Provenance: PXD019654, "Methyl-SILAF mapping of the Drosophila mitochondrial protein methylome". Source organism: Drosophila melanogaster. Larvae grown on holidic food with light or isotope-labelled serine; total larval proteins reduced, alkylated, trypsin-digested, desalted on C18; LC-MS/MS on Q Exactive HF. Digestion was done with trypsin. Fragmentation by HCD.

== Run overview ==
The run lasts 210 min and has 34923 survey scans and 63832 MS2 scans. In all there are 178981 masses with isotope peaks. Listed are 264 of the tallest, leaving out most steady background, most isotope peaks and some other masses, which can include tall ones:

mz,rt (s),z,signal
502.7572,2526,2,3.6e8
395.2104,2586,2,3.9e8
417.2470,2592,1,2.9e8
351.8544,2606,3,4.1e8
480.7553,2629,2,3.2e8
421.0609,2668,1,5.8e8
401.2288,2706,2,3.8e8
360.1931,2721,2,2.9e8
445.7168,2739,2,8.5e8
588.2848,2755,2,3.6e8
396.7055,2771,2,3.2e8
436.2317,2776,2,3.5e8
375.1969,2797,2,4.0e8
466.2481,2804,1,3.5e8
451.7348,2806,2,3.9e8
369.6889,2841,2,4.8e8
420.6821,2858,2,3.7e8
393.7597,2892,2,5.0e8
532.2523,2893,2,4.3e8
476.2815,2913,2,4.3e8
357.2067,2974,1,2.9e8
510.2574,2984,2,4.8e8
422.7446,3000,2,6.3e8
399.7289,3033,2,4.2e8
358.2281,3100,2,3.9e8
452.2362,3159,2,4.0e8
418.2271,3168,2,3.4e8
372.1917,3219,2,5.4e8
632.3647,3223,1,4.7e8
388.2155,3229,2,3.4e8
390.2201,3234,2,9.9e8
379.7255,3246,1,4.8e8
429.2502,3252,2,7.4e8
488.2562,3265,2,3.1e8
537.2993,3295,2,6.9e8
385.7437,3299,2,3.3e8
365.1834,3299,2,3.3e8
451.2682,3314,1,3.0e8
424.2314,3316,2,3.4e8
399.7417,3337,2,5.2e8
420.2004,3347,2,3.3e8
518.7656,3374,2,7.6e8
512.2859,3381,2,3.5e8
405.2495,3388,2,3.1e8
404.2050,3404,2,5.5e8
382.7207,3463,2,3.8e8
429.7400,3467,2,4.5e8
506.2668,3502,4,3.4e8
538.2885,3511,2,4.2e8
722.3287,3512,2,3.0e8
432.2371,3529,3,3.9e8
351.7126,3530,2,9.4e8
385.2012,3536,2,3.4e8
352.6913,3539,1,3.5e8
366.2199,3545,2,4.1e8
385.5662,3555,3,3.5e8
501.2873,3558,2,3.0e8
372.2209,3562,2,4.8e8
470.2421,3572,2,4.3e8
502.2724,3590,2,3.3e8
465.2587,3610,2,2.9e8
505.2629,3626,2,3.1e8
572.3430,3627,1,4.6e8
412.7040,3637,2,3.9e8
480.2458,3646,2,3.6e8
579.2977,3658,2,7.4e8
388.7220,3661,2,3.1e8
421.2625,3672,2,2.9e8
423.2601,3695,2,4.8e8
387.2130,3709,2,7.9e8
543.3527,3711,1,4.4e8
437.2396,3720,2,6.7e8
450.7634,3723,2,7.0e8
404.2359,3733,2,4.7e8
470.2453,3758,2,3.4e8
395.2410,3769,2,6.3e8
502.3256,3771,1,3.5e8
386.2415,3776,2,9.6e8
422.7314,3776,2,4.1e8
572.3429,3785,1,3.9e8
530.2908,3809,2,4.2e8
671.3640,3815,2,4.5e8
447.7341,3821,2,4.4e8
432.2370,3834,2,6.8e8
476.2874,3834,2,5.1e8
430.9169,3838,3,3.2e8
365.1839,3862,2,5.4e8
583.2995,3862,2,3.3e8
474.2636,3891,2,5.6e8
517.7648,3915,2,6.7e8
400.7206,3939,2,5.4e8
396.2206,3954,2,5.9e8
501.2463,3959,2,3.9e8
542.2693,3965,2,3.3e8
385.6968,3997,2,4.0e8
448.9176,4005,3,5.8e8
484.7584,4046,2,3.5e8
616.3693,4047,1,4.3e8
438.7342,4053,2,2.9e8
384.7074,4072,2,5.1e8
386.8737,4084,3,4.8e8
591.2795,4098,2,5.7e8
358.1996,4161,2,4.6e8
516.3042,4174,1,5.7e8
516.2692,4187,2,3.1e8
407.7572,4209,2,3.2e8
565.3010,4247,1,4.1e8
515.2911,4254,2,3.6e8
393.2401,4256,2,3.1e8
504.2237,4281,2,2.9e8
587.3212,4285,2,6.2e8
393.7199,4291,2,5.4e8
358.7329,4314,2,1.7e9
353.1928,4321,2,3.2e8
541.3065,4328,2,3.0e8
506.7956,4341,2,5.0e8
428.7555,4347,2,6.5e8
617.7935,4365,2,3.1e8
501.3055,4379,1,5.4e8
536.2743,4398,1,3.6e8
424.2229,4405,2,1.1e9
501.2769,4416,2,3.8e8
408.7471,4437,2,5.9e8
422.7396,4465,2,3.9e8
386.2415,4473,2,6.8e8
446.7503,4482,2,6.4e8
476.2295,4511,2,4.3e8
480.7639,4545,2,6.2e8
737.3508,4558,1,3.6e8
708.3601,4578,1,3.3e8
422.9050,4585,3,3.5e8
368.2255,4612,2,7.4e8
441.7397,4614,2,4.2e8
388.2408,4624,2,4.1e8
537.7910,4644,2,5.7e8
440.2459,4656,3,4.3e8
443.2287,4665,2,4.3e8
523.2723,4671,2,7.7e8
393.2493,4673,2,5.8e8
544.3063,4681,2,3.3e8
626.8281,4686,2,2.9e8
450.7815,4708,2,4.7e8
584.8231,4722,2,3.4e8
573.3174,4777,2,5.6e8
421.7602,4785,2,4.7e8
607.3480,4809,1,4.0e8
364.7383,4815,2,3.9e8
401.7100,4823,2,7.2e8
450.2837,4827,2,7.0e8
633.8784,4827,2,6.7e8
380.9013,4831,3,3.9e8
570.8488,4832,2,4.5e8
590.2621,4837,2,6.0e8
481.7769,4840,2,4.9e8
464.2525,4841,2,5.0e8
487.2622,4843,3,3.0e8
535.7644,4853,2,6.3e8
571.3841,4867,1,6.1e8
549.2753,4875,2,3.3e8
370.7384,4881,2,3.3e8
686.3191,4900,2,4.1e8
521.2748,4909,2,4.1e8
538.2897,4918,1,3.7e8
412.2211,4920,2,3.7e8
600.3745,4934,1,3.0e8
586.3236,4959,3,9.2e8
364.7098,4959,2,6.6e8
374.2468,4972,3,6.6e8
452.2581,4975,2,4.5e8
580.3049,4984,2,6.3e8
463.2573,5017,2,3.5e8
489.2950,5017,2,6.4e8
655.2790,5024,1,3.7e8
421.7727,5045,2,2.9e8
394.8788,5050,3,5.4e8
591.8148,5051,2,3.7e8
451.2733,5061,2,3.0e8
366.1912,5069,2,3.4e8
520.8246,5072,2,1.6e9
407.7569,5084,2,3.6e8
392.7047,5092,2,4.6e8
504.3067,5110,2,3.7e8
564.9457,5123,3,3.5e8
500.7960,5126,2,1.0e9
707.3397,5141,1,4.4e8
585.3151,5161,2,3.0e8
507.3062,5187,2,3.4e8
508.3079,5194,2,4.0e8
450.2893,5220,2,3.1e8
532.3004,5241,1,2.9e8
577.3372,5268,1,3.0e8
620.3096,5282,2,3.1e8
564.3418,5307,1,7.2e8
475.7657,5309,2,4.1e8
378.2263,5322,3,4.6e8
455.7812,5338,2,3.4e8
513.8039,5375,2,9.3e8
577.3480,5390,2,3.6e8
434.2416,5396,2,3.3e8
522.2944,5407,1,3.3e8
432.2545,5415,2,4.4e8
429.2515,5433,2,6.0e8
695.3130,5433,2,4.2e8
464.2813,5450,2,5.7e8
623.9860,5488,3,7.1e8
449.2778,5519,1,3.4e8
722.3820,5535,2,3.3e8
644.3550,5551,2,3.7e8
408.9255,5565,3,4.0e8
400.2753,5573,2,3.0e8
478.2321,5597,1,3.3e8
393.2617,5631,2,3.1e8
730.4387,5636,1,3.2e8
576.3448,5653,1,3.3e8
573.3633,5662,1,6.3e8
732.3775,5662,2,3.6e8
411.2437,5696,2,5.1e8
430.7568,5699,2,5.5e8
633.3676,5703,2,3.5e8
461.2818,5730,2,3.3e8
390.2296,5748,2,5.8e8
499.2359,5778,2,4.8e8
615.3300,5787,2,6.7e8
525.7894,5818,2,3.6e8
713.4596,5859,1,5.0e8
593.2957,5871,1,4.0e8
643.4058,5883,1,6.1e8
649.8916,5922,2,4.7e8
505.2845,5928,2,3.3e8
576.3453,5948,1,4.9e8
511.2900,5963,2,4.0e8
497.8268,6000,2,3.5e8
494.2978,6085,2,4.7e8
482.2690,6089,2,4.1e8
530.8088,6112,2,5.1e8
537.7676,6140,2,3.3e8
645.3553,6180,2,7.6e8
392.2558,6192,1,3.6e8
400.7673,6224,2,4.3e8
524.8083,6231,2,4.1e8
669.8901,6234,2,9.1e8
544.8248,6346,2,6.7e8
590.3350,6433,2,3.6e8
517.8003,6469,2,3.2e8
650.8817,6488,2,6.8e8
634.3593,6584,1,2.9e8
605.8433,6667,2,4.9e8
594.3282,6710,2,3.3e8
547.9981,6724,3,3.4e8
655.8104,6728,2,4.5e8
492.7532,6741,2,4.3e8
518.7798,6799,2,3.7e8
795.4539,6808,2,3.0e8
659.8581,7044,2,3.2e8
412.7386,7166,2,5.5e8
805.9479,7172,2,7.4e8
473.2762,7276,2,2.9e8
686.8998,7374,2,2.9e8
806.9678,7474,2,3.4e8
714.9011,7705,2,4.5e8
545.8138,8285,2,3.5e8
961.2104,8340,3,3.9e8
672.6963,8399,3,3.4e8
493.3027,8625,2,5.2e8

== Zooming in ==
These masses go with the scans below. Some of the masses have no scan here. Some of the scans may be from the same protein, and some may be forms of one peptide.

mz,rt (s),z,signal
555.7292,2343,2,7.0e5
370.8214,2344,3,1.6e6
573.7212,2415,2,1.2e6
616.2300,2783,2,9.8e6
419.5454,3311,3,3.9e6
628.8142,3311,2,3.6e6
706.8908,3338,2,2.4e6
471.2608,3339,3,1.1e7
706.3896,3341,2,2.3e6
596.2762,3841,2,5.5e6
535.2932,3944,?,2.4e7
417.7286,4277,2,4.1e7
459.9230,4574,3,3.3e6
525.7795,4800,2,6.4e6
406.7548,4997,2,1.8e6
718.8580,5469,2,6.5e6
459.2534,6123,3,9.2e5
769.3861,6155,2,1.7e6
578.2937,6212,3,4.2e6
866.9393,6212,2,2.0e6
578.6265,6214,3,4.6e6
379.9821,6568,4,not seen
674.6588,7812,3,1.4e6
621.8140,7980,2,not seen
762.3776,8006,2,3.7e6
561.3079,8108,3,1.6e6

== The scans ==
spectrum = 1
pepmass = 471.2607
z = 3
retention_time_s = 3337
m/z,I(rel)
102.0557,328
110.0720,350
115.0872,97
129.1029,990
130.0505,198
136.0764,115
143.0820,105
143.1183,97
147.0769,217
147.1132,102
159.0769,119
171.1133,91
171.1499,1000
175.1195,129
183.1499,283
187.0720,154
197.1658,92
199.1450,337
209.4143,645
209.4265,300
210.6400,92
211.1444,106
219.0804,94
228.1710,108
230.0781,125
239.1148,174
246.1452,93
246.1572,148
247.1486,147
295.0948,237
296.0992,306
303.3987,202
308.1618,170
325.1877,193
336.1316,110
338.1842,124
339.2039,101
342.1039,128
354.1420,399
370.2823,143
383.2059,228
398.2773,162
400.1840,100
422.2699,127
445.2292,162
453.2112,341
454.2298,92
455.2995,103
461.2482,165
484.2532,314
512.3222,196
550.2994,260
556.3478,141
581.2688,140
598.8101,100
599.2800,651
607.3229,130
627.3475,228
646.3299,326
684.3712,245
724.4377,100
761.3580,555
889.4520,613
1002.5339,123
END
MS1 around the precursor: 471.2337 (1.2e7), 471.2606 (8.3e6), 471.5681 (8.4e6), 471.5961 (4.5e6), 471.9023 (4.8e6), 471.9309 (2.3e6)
Identified fragments: 171.15 a2; 175.12 y1; 199.15 b2; 246.16 y2; 325.19 int(NPI); 445.23 y8^2; 461.25 y4; 550.30 y10^2; 598.81 y11-NH3^2; 607.32 y11^2; 646.33 y6; 761.36 y7; 889.45 y8; 1002.53 y9
Candidate: VVNPIKDGQSQAR
Confidence: 99%
Next best: none
Source protein: RE28913p (anon2A5, Q9VES8)

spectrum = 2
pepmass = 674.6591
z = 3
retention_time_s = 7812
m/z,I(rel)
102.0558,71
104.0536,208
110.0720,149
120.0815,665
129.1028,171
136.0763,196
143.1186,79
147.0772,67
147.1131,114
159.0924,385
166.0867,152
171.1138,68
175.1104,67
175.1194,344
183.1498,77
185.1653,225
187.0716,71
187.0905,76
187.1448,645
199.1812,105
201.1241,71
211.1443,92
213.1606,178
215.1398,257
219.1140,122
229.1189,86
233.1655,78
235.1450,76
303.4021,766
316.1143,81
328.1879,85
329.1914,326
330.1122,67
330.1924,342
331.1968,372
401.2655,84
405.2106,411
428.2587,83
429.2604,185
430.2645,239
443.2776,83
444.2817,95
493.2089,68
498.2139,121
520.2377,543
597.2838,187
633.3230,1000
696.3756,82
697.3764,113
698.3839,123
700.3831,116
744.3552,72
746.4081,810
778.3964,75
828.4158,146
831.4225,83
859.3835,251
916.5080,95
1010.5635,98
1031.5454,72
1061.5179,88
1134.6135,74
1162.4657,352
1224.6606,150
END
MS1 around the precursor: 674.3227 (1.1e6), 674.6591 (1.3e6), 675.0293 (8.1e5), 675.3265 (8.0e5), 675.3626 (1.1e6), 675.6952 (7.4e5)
Identified fragments: 102.06 E immonium; 104.05 M immonium; 110.07 H immonium; 120.08 F immonium; 143.12 int(GL-CO); 171.11 int(GL); 175.12 y1; 201.12 b2; 229.12 int(LD); 405.21 y3; 498.21 b4; 520.24 y4; 597.28 b5; 633.32 y5; 744.36 b6; 746.41 y6; 859.38 b7; 916.51 y8; 1031.55 y9; 1162.47 b10
Candidate: VTHC(+57.02)VFDMDGLLLDTER with an M+1 precursor
Confidence: 99%
Next best: none
Source protein: pseudouridine 5'-phosphatase (Gs1l, E2QCN9)

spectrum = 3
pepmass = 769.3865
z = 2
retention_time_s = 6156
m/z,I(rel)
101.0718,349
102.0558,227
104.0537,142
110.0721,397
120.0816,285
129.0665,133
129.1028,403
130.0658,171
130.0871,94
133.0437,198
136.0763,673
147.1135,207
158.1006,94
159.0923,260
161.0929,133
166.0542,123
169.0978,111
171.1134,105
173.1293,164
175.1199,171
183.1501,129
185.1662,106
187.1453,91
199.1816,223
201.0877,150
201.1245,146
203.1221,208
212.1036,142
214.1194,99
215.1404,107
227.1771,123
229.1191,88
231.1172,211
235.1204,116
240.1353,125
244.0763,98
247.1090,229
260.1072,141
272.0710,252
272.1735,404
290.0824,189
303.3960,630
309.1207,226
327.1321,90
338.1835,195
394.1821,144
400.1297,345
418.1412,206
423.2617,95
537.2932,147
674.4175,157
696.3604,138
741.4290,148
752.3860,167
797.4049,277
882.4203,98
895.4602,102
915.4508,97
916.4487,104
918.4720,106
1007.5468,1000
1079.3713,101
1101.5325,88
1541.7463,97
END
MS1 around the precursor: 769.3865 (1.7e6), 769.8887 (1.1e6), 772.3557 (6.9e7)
Identified fragments: 101.07 Q immonium; 102.06 a1; 129.10 y1-H2O; 130.09 y1-NH3; 133.04 C(cam) immonium; 136.08 Y immonium; 147.11 y1; 272.07 b2-H2O; 290.08 b2; 400.13 b3-H2O; 418.14 b3; 423.26 y3; 696.36 y6; 797.40 y7; 1007.55 y9
Candidate: EC(+57.02)QLPITTGDYLK
Confidence: 99%
Next best: none
Source protein: pseudouridine 5'-phosphatase (Gs1l, E2QCN9)

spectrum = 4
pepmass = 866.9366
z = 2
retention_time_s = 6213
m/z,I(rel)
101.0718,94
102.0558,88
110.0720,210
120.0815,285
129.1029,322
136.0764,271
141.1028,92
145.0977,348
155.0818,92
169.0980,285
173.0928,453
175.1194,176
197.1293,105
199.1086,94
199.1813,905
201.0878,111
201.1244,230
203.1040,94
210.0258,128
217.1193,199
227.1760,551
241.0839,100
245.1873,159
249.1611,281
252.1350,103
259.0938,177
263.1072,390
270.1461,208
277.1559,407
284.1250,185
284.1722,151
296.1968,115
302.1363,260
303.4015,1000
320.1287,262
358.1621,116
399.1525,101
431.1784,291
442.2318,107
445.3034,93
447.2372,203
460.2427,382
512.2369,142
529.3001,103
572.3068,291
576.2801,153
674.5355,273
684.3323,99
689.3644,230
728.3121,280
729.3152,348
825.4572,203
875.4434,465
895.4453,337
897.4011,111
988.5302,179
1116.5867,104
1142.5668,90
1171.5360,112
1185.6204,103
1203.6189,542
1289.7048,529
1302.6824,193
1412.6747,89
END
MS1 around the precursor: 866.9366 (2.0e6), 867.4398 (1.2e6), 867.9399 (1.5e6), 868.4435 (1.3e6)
Identified fragments: 101.07 Q immonium; 102.06 E immonium; 110.07 H immonium; 129.10 y1-H2O; 136.08 Y immonium; 145.10 a2; 155.08 b2-H2O; 173.09 b2; 284.13 b3-H2O; 284.17 y2; 302.14 b3; 358.16 int(EEV); 431.18 b4; 447.24 y3; 512.24 b5-H2O; 576.28 y4; 689.36 y5; 728.31 b7-NH3; 875.44 y6; 988.53 y7; 1116.59 y8; 1203.62 y9; 1302.68 y10
Candidate: TAEEVSQIWLEYHK
Confidence: 99%
Next best: none
Source protein: RE28913p (anon2A5, Q9VES8)

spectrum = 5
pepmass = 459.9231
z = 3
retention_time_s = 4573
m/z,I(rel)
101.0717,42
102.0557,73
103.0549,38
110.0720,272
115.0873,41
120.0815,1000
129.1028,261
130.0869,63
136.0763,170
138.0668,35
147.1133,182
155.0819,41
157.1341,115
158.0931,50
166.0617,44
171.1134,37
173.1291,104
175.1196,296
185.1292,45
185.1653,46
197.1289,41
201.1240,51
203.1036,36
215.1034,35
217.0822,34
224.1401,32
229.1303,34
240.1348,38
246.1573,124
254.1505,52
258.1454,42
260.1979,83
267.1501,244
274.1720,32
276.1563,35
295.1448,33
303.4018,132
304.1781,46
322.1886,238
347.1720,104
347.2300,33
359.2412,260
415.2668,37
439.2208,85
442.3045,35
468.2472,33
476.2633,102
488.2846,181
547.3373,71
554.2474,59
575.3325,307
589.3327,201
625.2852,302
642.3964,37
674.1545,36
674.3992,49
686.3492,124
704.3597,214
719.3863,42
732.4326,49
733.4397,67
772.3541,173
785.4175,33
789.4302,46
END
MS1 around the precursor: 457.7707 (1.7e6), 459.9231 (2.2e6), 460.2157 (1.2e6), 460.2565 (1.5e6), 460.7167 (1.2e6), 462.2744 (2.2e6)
Identified fragments: 102.06 E immonium; 110.07 H immonium; 157.13 a2; 158.09 y1-NH3; 175.12 y1; 185.13 b2; 229.13 y2-NH3; 246.16 y2; 254.15 int(PGV); 304.18 b3-H2O; 322.19 b3; 359.24 y3; 468.25 int(PGVVD); 476.26 b5; 488.28 y4; 547.34 a6; 575.33 b6; 589.33 y5; 674.40 b7; 686.35 y6-H2O; 704.36 y6; 785.42 y7-H2O; 789.43 b8
Candidate: ALHPGVVDTELAR
Confidence: 99%
Next best: none
Source protein: NADP-retinol dehydrogenase (CG2064-RA, C1C590)

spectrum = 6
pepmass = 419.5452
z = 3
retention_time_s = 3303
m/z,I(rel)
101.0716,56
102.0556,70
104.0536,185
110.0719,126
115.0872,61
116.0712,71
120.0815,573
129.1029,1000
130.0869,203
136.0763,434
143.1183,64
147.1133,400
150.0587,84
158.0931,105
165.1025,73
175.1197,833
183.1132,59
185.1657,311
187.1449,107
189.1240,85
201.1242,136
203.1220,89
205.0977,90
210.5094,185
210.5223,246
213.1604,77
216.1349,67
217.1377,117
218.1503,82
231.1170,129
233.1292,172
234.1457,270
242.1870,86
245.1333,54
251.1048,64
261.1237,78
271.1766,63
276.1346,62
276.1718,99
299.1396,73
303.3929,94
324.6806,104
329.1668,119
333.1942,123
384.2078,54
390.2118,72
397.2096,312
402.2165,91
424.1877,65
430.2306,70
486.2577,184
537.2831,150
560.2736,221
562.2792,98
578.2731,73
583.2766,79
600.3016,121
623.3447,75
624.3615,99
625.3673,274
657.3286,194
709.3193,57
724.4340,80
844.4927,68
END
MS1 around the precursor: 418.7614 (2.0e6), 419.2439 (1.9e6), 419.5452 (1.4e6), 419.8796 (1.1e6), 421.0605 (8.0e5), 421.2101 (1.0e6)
Identified fragments: 102.06 E immonium; 129.10 y1-H2O; 130.09 y1-NH3; 136.08 Y immonium; 147.11 y1; 216.13 y2-H2O; 234.15 y2; 242.19 b2; 329.17 y5^2; 397.21 y3; 424.19 int(PYY); 486.26 b4; 560.27 y4; 583.28 b5-NH3; 600.30 b5; 657.33 y5
Candidate: LKEDNPYYSK
Confidence: 99%
Next best: none
Source protein: RE28913p (anon2A5, Q9VES8)

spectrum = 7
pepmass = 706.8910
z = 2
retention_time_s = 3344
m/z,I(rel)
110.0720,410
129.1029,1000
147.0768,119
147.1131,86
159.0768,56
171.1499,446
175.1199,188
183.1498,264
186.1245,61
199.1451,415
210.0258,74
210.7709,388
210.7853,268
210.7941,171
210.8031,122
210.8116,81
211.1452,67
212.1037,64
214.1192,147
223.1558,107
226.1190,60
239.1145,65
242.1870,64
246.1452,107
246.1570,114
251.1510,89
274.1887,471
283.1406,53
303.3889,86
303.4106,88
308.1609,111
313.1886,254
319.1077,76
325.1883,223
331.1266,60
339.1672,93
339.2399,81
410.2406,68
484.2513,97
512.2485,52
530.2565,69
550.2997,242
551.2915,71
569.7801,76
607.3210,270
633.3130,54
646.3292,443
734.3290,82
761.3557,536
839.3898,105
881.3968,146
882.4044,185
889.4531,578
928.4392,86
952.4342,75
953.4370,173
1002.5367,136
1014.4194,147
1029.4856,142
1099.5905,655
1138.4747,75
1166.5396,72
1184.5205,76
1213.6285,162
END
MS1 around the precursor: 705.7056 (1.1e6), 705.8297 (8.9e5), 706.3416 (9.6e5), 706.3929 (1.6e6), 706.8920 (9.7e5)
Identified fragments: 171.15 a2; 175.12 y1; 199.15 b2; 246.16 y2; 313.19 b3; 325.19 int(NPI); 339.24 int(PIK); 410.24 b4; 550.30 y10^2; 607.32 y11^2; 646.33 y6; 761.36 y7; 889.45 y8; 1002.54 y9; 1099.59 y10; 1213.63 y11
Candidate: VVNPIKDGQSQAR with an M+1 precursor
Confidence: 99%
Next best: none
Source protein: RE28913p (anon2A5, Q9VES8)

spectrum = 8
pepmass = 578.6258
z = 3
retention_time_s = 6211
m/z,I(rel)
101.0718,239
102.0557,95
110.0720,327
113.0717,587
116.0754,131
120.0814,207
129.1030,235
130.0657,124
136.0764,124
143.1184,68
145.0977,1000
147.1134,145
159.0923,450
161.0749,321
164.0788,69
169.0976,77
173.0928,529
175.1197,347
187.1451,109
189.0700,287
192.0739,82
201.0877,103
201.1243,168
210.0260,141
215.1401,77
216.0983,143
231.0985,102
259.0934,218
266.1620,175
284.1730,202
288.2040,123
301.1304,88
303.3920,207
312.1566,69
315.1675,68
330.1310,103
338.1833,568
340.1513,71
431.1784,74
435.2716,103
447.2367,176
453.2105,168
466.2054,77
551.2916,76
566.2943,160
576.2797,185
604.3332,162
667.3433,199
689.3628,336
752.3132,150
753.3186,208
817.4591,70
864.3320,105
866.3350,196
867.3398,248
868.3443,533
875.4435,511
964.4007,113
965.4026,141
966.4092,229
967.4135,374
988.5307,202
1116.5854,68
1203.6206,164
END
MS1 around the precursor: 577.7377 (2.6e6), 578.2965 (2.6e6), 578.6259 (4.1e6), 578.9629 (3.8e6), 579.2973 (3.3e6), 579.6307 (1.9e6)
Identified fragments: 101.07 Q immonium; 102.06 E immonium; 110.07 H immonium; 129.10 y1-H2O; 136.08 Y immonium; 145.10 a2; 147.11 y1; 159.09 W immonium; 173.09 b2; 266.16 y2-H2O; 284.17 y2; 315.17 int(VSQ); 330.13 int(AEE); 431.18 b4; 447.24 y3; 576.28 y4; 689.36 y5; 875.44 y6; 988.53 y7; 1116.59 y8; 1203.62 y9
Candidate: TAEEVSQIWLEYHK with an M+1 precursor
Confidence: 99%
Next best: none
Source protein: RE28913p (anon2A5, Q9VES8)

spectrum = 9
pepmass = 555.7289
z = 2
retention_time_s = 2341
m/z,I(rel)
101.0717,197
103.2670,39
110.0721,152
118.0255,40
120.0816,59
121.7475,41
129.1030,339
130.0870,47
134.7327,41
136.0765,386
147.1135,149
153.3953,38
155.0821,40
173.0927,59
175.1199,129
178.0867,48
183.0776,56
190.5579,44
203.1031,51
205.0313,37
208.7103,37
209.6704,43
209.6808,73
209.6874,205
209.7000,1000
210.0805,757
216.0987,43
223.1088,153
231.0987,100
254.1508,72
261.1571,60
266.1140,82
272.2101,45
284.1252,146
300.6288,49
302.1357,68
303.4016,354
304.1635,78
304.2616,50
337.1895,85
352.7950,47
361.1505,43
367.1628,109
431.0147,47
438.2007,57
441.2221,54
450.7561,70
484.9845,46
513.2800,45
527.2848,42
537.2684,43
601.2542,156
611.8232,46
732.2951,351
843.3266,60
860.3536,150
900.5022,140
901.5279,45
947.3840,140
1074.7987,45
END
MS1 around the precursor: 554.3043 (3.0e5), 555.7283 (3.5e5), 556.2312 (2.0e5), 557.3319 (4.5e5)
Identified fragments: 101.07 Q immonium; 110.07 H immonium; 136.08 Y immonium; 175.12 y1; 223.11 a2; 304.16 y2; 361.15 b3-H2O; 441.22 y3; 601.25 y4; 732.30 y5; 843.33 y6-NH3; 860.35 y6; 947.38 y7
Candidate: YSQMC(+57.02)HER
Confidence: 99%
Next best: none
Source protein: pseudouridine 5'-phosphatase (Gs1l, E2QCN9)

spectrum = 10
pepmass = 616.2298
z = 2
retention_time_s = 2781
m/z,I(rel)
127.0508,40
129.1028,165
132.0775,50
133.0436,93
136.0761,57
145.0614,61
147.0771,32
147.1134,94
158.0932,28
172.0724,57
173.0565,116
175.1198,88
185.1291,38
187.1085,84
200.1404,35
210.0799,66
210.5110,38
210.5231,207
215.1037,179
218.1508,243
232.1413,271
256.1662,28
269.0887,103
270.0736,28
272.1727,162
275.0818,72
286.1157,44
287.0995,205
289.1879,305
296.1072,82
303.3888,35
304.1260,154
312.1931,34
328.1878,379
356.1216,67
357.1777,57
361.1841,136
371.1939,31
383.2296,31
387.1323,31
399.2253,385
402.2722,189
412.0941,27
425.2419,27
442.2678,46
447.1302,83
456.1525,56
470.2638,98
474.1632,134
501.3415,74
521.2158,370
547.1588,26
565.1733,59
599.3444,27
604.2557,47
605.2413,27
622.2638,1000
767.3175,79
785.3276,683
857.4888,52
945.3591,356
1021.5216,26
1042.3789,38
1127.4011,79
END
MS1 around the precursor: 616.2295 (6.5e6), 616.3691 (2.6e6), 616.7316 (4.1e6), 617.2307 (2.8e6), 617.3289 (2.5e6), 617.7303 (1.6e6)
Identified fragments: 133.04 C(cam) immonium; 136.08 Y immonium; 145.06 a2; 158.09 y1-NH3; 172.07 int(GN); 173.06 b2; 175.12 y1; 232.14 y2; 269.09 b3-H2O; 270.07 b3-NH3; 275.08 int(NC(+57.02)); 287.10 b3; 361.18 y3; 447.13 b4; 521.22 y4; 604.26 y5-H2O; 605.24 y5-NH3; 622.26 y5; 767.32 y6-H2O; 785.33 y6; 945.36 y7; 1042.38 y8-NH3
Candidate: DGNC(+57.02)YTC(+57.02)EGR
Confidence: 99%
Next best: none
Source protein: LP18071p (CG15347-RB, F0JAP7)

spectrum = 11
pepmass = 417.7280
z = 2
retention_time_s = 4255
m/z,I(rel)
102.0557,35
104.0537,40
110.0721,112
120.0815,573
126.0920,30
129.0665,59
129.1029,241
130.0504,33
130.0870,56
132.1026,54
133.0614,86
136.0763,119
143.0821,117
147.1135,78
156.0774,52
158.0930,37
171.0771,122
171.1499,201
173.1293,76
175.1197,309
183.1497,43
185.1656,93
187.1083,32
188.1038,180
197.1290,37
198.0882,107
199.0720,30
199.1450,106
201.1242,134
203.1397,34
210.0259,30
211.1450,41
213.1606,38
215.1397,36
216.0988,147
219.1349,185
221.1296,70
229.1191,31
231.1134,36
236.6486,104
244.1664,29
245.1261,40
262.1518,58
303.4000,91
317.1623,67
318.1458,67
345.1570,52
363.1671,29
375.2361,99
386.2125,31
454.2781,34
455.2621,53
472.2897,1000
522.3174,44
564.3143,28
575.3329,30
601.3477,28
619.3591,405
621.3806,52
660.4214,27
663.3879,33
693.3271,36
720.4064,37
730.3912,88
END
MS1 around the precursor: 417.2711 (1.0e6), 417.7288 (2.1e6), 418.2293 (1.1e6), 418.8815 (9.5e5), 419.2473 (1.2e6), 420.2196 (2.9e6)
Identified fragments: 120.08 F immonium; 158.09 y1-NH3; 173.13 int(LS-CO); 175.12 y1; 183.15 int(PL-CO); 188.10 a2; 198.09 b2-H2O; 199.07 b2-NH3; 201.12 int(LS); 211.15 int(PL); 216.10 b2; 236.65 y4^2; 245.13 y2-NH3; 262.15 y2; 345.16 b3-H2O; 363.17 b3; 375.24 y3; 454.28 y4-H2O; 455.26 y4-NH3; 472.29 y4; 601.35 y5-H2O; 619.36 y5; 720.41 y6
Candidate: NTFPLSR
Confidence: 99%
Next best: none
Source protein: LP18071p (CG15347-RB, F0JAP7)

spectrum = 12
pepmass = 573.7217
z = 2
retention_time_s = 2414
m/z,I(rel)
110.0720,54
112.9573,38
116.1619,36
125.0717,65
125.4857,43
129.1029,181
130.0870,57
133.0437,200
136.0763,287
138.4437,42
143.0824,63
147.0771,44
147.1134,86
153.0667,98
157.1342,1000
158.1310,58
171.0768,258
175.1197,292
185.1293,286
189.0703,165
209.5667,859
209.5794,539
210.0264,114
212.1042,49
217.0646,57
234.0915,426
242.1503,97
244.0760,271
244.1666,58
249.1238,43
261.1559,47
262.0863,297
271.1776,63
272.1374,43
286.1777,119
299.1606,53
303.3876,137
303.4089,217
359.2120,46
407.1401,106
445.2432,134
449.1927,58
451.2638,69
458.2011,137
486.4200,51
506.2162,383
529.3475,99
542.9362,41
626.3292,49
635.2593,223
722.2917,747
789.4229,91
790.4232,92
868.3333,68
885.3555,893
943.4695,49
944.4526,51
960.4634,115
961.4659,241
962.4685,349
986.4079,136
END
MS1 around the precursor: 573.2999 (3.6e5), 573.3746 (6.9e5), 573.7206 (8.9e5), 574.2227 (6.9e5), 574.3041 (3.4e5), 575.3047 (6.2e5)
Identified fragments: 133.04 a1; 136.08 Y immonium; 175.12 y1; 234.09 a2; 244.08 b2-H2O; 262.09 b2; 272.14 y2-NH3; 407.14 b3-H2O; 449.19 y3; 506.22 y4; 635.26 y5; 722.29 y6; 868.33 y7-NH3; 885.36 y7; 986.41 y8
Candidate: C(+57.02)TYSEGC(+57.02)NR
Confidence: 99%
Next best: none
Source protein: LP18071p (CG15347-RB, F0JAP7)

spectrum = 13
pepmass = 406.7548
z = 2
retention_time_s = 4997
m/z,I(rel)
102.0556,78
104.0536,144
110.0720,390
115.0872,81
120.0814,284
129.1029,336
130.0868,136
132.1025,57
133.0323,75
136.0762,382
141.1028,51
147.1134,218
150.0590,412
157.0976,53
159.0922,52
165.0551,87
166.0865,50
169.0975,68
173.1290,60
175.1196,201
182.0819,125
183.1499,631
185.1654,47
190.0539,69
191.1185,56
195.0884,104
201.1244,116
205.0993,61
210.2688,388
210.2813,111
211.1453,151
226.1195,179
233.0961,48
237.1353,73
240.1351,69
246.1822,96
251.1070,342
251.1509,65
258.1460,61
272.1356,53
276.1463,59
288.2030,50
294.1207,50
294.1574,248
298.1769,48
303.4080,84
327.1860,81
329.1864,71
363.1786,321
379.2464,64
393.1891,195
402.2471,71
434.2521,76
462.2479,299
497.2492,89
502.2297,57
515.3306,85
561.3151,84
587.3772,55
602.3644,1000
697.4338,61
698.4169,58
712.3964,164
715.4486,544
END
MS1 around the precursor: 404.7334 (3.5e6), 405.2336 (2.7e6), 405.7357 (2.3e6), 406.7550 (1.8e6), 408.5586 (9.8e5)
Identified fragments: 175.12 y1; 183.15 a2; 211.15 b2; 272.14 y2-NH3; 298.18 b3; 402.25 y3; 515.33 y4; 602.36 y5; 697.43 y6-H2O; 698.42 y6-NH3; 715.45 y6
Candidate: PLSLLNR
Confidence: 95%
Next best: none
Source protein: LP18071p (CG15347-RB, F0JAP7)

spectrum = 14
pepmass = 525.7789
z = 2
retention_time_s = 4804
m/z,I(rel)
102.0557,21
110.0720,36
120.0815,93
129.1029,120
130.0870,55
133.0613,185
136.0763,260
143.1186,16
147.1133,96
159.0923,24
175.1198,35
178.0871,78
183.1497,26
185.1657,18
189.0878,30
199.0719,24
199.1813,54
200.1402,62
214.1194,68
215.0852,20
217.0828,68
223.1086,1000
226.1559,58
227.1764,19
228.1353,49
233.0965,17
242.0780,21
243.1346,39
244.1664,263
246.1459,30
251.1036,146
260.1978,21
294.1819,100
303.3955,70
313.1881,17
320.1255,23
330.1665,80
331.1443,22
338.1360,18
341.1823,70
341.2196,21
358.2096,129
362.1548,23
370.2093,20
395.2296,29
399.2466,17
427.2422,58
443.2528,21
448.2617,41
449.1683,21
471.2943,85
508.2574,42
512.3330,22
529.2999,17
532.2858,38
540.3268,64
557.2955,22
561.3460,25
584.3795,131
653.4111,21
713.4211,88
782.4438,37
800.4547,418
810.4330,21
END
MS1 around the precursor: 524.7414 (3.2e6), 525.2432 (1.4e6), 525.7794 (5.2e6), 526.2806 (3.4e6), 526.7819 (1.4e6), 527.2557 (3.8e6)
Identified fragments: 102.06 E immonium; 129.10 y1-H2O; 130.09 y1-NH3; 136.08 Y immonium; 147.11 y1; 189.09 int(SE-CO); 199.07 int(SE-H2O); 199.18 int(LL-CO); 200.14 int(LN-CO); 217.08 int(SE); 223.11 a2; 226.16 y2-H2O; 227.18 int(LL); 228.14 int(LN); 243.13 int(EL); 244.17 y2; 251.10 b2; 320.13 b3-H2O; 330.17 int(SEL); 338.14 b3; 341.18 y3-NH3; 341.22 int(LLN); 358.21 y3; 443.25 int(SELL); 449.17 b4-H2O; 471.29 y4; 584.38 y5; 713.42 y6; 782.44 y7-H2O; 800.45 y7
Candidate: SYSELLNPK
Confidence: 99%
Next best: none
Source protein: RE28913p (anon2A5, Q9VES8)

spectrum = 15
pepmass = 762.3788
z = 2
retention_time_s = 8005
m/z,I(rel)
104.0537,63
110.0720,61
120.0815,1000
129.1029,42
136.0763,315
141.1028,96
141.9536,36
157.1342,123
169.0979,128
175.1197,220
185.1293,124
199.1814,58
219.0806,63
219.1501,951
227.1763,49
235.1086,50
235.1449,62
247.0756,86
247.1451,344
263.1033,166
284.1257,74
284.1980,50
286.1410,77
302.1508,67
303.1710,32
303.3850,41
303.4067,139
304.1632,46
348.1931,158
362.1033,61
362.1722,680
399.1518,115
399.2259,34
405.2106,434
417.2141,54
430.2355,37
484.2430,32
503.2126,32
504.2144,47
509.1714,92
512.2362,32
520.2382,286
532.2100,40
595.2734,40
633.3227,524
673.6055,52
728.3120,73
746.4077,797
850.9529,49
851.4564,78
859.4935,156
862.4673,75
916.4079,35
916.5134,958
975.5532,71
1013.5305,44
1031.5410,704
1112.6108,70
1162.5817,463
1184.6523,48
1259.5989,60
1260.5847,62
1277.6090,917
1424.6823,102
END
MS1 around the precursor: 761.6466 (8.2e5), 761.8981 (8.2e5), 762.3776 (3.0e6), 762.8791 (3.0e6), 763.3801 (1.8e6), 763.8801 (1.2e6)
Identified fragments: 104.05 M immonium; 120.08 F immonium; 175.12 y1; 199.18 int(LL-CO); 219.08 int(DM-CO); 219.15 a2; 227.18 int(LL); 235.11 int(FD-CO); 247.08 int(DM); 247.15 b2; 263.10 int(FD); 284.20 int(GLL); 286.14 int(DGL); 304.16 y2; 362.10 int(DMD); 362.17 b3; 399.23 int(DGLL); 405.21 y3; 503.21 y4-NH3; 509.17 int(FDMD); 520.24 y4; 633.32 y5; 746.41 y6; 859.49 y7; 916.51 y8; 1013.53 y9-H2O; 1031.54 y9; 1162.58 y10; 1259.60 y11-H2O; 1260.58 y11-NH3; 1277.61 y11; 1424.68 y12
Candidate: VFDMDGLLLDTER
Confidence: 99%
Next best: none
Source protein: pseudouridine 5'-phosphatase (Gs1l, E2QCN9)

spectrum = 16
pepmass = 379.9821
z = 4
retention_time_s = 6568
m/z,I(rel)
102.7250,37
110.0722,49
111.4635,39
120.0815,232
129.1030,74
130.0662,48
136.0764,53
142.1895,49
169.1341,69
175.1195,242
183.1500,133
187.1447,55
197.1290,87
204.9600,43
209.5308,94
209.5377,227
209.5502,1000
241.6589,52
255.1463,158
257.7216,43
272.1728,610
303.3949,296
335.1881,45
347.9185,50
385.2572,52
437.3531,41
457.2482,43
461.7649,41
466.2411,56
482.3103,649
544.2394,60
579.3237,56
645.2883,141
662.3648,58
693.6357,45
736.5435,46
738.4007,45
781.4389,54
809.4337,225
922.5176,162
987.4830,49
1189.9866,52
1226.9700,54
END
Identified fragments: 110.07 H immonium; 120.08 F immonium; 169.13 int(PV-CO); 175.12 y1; 197.13 int(PV); 241.66 y4^2; 255.15 y2-NH3; 272.17 y2; 385.26 y3; 461.76 b8^2; 466.24 b4; 482.31 y4; 662.36 b6; 781.44 a7; 809.43 b7; 922.52 b8
Candidate: AKEHPVFLLPLPR
Confidence: 99%
Next best: none
Source protein: RE28913p (anon2A5, Q9VES8)

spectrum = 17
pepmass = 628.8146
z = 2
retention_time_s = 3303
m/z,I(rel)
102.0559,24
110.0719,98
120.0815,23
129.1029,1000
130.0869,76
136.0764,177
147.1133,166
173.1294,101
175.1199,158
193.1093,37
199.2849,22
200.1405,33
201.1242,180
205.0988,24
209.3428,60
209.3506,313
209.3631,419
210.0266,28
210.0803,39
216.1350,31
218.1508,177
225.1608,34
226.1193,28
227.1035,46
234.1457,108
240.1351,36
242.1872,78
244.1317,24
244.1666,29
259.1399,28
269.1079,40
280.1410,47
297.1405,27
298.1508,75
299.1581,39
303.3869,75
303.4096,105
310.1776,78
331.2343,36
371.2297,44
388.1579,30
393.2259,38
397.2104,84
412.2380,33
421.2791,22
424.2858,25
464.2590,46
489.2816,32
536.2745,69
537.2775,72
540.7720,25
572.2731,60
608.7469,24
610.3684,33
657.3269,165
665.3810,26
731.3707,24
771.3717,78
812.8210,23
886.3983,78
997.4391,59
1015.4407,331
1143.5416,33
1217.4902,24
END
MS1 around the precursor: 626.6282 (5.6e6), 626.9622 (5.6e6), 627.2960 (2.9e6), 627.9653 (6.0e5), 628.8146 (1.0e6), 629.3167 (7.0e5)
Same neutral mass as scan 6, in a different charge state and at about the same time. The peaks in common include that scan's b2, y1, y2, y3 and y5.
Identified fragments: 102.06 E immonium; 129.10 y1-H2O; 130.09 y1-NH3; 136.08 Y immonium; 147.11 y1; 216.14 y2-H2O; 225.16 b2-NH3; 234.15 y2; 242.19 b2; 371.23 b3; 397.21 y3; 572.27 y9^2; 657.33 y5; 771.37 y6; 886.40 y7; 997.44 y8-H2O; 1015.44 y8; 1143.54 y9
Candidate: LKEDNPYYSK
Confidence: 99%
Next best: none
Source protein: RE28913p (anon2A5, Q9VES8)

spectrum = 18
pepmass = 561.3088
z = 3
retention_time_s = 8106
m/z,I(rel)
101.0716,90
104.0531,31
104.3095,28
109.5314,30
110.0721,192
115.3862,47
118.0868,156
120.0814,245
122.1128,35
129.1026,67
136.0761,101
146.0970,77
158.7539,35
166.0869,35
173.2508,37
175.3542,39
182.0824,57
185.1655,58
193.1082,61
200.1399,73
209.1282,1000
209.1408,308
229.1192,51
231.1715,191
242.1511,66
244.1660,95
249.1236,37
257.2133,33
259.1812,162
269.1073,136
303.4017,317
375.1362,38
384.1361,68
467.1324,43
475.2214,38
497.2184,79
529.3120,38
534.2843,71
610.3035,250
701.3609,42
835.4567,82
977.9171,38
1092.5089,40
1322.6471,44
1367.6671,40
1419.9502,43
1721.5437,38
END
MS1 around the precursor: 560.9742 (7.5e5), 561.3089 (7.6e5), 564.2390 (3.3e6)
Identified fragments: 101.07 Q immonium; 104.05 M immonium; 110.07 H immonium; 118.09 y1; 231.17 y2; 269.11 b2; 384.14 b3; 497.22 b4; 610.30 b5
Candidate: HMDLIKEVENIQLV with an M+1 precursor
Confidence: 90%
Next best: none
Source protein: RE28913p (anon2A5, Q9VES8)

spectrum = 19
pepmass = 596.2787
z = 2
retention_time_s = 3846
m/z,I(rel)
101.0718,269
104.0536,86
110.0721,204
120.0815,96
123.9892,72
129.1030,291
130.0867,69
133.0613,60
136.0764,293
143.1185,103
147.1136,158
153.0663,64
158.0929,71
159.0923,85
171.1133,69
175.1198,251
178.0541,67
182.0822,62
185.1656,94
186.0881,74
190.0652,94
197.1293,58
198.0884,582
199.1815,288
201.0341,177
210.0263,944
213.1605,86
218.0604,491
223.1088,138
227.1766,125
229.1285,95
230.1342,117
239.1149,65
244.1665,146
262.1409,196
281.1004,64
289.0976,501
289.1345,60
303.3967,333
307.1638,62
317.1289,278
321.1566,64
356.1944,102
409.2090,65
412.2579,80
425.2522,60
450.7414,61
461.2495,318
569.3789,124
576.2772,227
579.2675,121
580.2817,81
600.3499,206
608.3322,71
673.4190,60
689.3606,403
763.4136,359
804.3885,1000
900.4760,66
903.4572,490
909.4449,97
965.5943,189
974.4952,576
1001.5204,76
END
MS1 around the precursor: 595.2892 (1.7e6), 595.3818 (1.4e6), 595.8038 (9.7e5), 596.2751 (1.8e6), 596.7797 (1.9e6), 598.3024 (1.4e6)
Identified fragments: 158.09 y1-NH3; 175.12 y1; 190.07 a2; 218.06 b2; 289.10 b3; 461.25 y4; 576.28 y5; 689.36 y6; 804.39 y7; 903.46 y8; 974.50 y9
Candidate: GC(+57.02)AVDLDNATR
Confidence: 99%
Next best: none
Source protein: LP18071p (CG15347-RB, F0JAP7)

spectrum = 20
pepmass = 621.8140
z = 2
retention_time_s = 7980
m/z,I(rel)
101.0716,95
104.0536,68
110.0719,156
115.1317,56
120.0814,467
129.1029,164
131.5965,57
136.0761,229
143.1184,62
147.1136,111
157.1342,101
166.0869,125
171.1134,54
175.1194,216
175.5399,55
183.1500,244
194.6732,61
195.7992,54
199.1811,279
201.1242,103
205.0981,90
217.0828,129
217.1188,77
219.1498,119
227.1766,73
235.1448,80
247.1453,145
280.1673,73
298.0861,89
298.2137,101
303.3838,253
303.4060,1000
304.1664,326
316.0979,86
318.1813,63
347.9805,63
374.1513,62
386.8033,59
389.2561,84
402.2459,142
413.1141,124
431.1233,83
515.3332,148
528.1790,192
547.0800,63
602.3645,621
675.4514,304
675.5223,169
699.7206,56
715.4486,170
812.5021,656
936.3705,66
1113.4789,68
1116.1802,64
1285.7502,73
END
Against scan 13, the neutral mass is about 430.12 Da heavier. Shared peaks include scan 13's y1, y3, y4, y5 and y6.
Identified fragments: 175.12 y1; 298.09 b3-H2O; 316.10 b3; 402.25 y3; 413.11 b4-H2O; 431.12 b4; 515.33 y4; 528.18 b5; 602.36 y5; 715.45 y6; 812.50 y7
Candidate: C(+39.99)ATDPLSLLNR
Confidence: 70%
Next best: none
Source protein: LP18071p (CG15347-RB, F0JAP7), if the peptide is right

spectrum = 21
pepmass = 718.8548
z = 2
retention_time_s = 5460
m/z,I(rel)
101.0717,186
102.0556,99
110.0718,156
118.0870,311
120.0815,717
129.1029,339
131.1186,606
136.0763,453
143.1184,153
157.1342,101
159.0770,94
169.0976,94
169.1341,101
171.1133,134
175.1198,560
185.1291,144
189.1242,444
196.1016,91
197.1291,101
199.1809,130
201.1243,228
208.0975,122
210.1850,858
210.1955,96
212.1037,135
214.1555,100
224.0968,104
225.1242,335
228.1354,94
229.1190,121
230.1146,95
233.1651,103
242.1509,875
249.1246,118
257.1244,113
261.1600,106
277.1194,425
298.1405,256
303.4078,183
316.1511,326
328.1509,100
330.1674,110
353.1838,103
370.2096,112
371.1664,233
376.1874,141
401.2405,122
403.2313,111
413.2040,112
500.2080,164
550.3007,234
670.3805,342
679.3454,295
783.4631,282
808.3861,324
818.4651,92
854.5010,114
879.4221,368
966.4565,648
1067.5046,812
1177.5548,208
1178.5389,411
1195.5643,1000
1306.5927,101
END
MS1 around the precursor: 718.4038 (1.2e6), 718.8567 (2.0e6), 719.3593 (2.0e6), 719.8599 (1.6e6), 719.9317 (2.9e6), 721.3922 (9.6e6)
Identified fragments: 101.07 Q immonium; 102.06 E immonium; 120.08 F immonium; 159.08 int(SA); 175.12 y1; 201.12 int(LD-CO); 212.10 int(QT-H2O); 214.16 a2; 225.12 b2-NH3; 229.12 int(LD); 230.11 int(QT); 233.17 int(FL-CO); 242.15 b2; 249.12 int(EF-CO); 257.12 int(QQ); 261.16 int(FL); 277.12 int(EF); 353.18 b3-NH3; 370.21 b3; 376.19 int(FLD); 403.23 y3; 550.30 y4; 679.35 y5; 808.39 y6; 879.42 y7; 966.46 y8; 1067.50 y9; 1177.55 y10-H2O; 1178.54 y10-NH3; 1195.56 y10; 1306.59 y11-NH3
Candidate: LQQTSAEEFLDR
Confidence: 99%
Next best: none
Source protein: RE28913p (anon2A5, Q9VES8)

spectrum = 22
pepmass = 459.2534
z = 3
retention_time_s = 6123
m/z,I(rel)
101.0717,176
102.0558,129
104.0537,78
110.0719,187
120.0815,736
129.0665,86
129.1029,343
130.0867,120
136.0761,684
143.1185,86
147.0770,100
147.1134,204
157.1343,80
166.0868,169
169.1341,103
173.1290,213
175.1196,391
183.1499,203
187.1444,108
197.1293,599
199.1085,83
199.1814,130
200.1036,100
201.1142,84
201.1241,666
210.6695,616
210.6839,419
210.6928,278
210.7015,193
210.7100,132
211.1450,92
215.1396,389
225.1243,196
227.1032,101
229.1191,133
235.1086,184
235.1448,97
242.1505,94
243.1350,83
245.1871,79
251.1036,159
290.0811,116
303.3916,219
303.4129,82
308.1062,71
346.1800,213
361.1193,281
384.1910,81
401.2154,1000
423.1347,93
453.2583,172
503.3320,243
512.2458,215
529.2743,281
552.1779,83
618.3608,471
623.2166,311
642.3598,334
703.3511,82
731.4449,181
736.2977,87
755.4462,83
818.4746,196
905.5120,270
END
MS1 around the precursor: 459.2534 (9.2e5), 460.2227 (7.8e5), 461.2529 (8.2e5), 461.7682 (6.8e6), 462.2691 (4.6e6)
Identified fragments: 102.06 a1; 129.10 y1-H2O; 130.09 y1-NH3; 147.11 y1; 215.14 a2; 225.12 b2-H2O; 243.14 b2; 453.26 y8^2; 503.33 y4; 618.36 y5; 731.44 y6; 818.47 y7; 905.51 y8
Candidate: ELDLSSLDSIRK
Confidence: 99%
Next best: none
Source protein: NADP-retinol dehydrogenase (CG2064-RA, C1C590)

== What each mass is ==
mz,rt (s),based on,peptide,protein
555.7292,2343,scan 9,YSQMC(+57.02)HER,Gs1l
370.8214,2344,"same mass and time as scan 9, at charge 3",YSQMC(+57.02)HER,Gs1l
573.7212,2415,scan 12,C(+57.02)TYSEGC(+57.02)NR,LP18071p (F0JAP7)
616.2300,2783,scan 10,DGNC(+57.02)YTC(+57.02)EGR,LP18071p (F0JAP7)
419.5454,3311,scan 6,LKEDNPYYSK,anon2A5
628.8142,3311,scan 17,LKEDNPYYSK,anon2A5
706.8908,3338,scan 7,VVNPIKDGQSQAR with an M+1 precursor,anon2A5
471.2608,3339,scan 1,VVNPIKDGQSQAR,anon2A5
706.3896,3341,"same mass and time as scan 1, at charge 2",VVNPIKDGQSQAR,anon2A5
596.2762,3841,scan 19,GC(+57.02)AVDLDNATR,LP18071p (F0JAP7)
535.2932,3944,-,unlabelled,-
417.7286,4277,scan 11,NTFPLSR,LP18071p (F0JAP7)
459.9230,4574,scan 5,ALHPGVVDTELAR,NADP-retinol dehydrogenase (C1C590)
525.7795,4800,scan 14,SYSELLNPK,anon2A5
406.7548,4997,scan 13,PLSLLNR,LP18071p (F0JAP7)
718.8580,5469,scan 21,LQQTSAEEFLDR,anon2A5
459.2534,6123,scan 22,ELDLSSLDSIRK,NADP-retinol dehydrogenase (C1C590)
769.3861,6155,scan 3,EC(+57.02)QLPITTGDYLK,Gs1l
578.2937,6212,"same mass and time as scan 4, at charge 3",TAEEVSQIWLEYHK,anon2A5
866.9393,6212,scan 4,TAEEVSQIWLEYHK,anon2A5
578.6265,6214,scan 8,TAEEVSQIWLEYHK with an M+1 precursor,anon2A5
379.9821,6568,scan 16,AKEHPVFLLPLPR,anon2A5
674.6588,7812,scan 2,VTHC(+57.02)VFDMDGLLLDTER with an M+1 precursor,Gs1l
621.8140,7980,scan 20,C(+39.99)ATDPLSLLNR (uncertain),"LP18071p (F0JAP7), if the peptide is right"
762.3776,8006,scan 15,VFDMDGLLLDTER,Gs1l
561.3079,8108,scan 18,HMDLIKEVENIQLV with an M+1 precursor,anon2A5

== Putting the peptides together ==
- Scans 1, 4, 6, 7, 8, 14, 16, 17, 18 and 21: 7 peptides of RE28913p (anon2A5, Q9VES8). These scans cover residues 38-47, 55-66, 70-91, 120-133, 154-166 and 265-278 of its 278 residues.
- Scans 2, 3, 9 and 15: 4 peptides of pseudouridine 5'-phosphatase (Gs1l, E2QCN9). These scans cover residues 9-25, 65-77 and 79-86 of its 231 residues.
- Scans 5 and 22: 2 peptides of NADP-retinol dehydrogenase (CG2064-RA, C1C590). These scans cover residues 119-130 and 250-262 of its 349 residues.
- Scans 10, 11, 12, 13 and 19: 5 peptides of LP18071p (CG15347-RB, F0JAP7). These scans cover residues 52-58, 79-89, 101-116 and 181-190 of its 229 residues. Scan 20 may belong here too.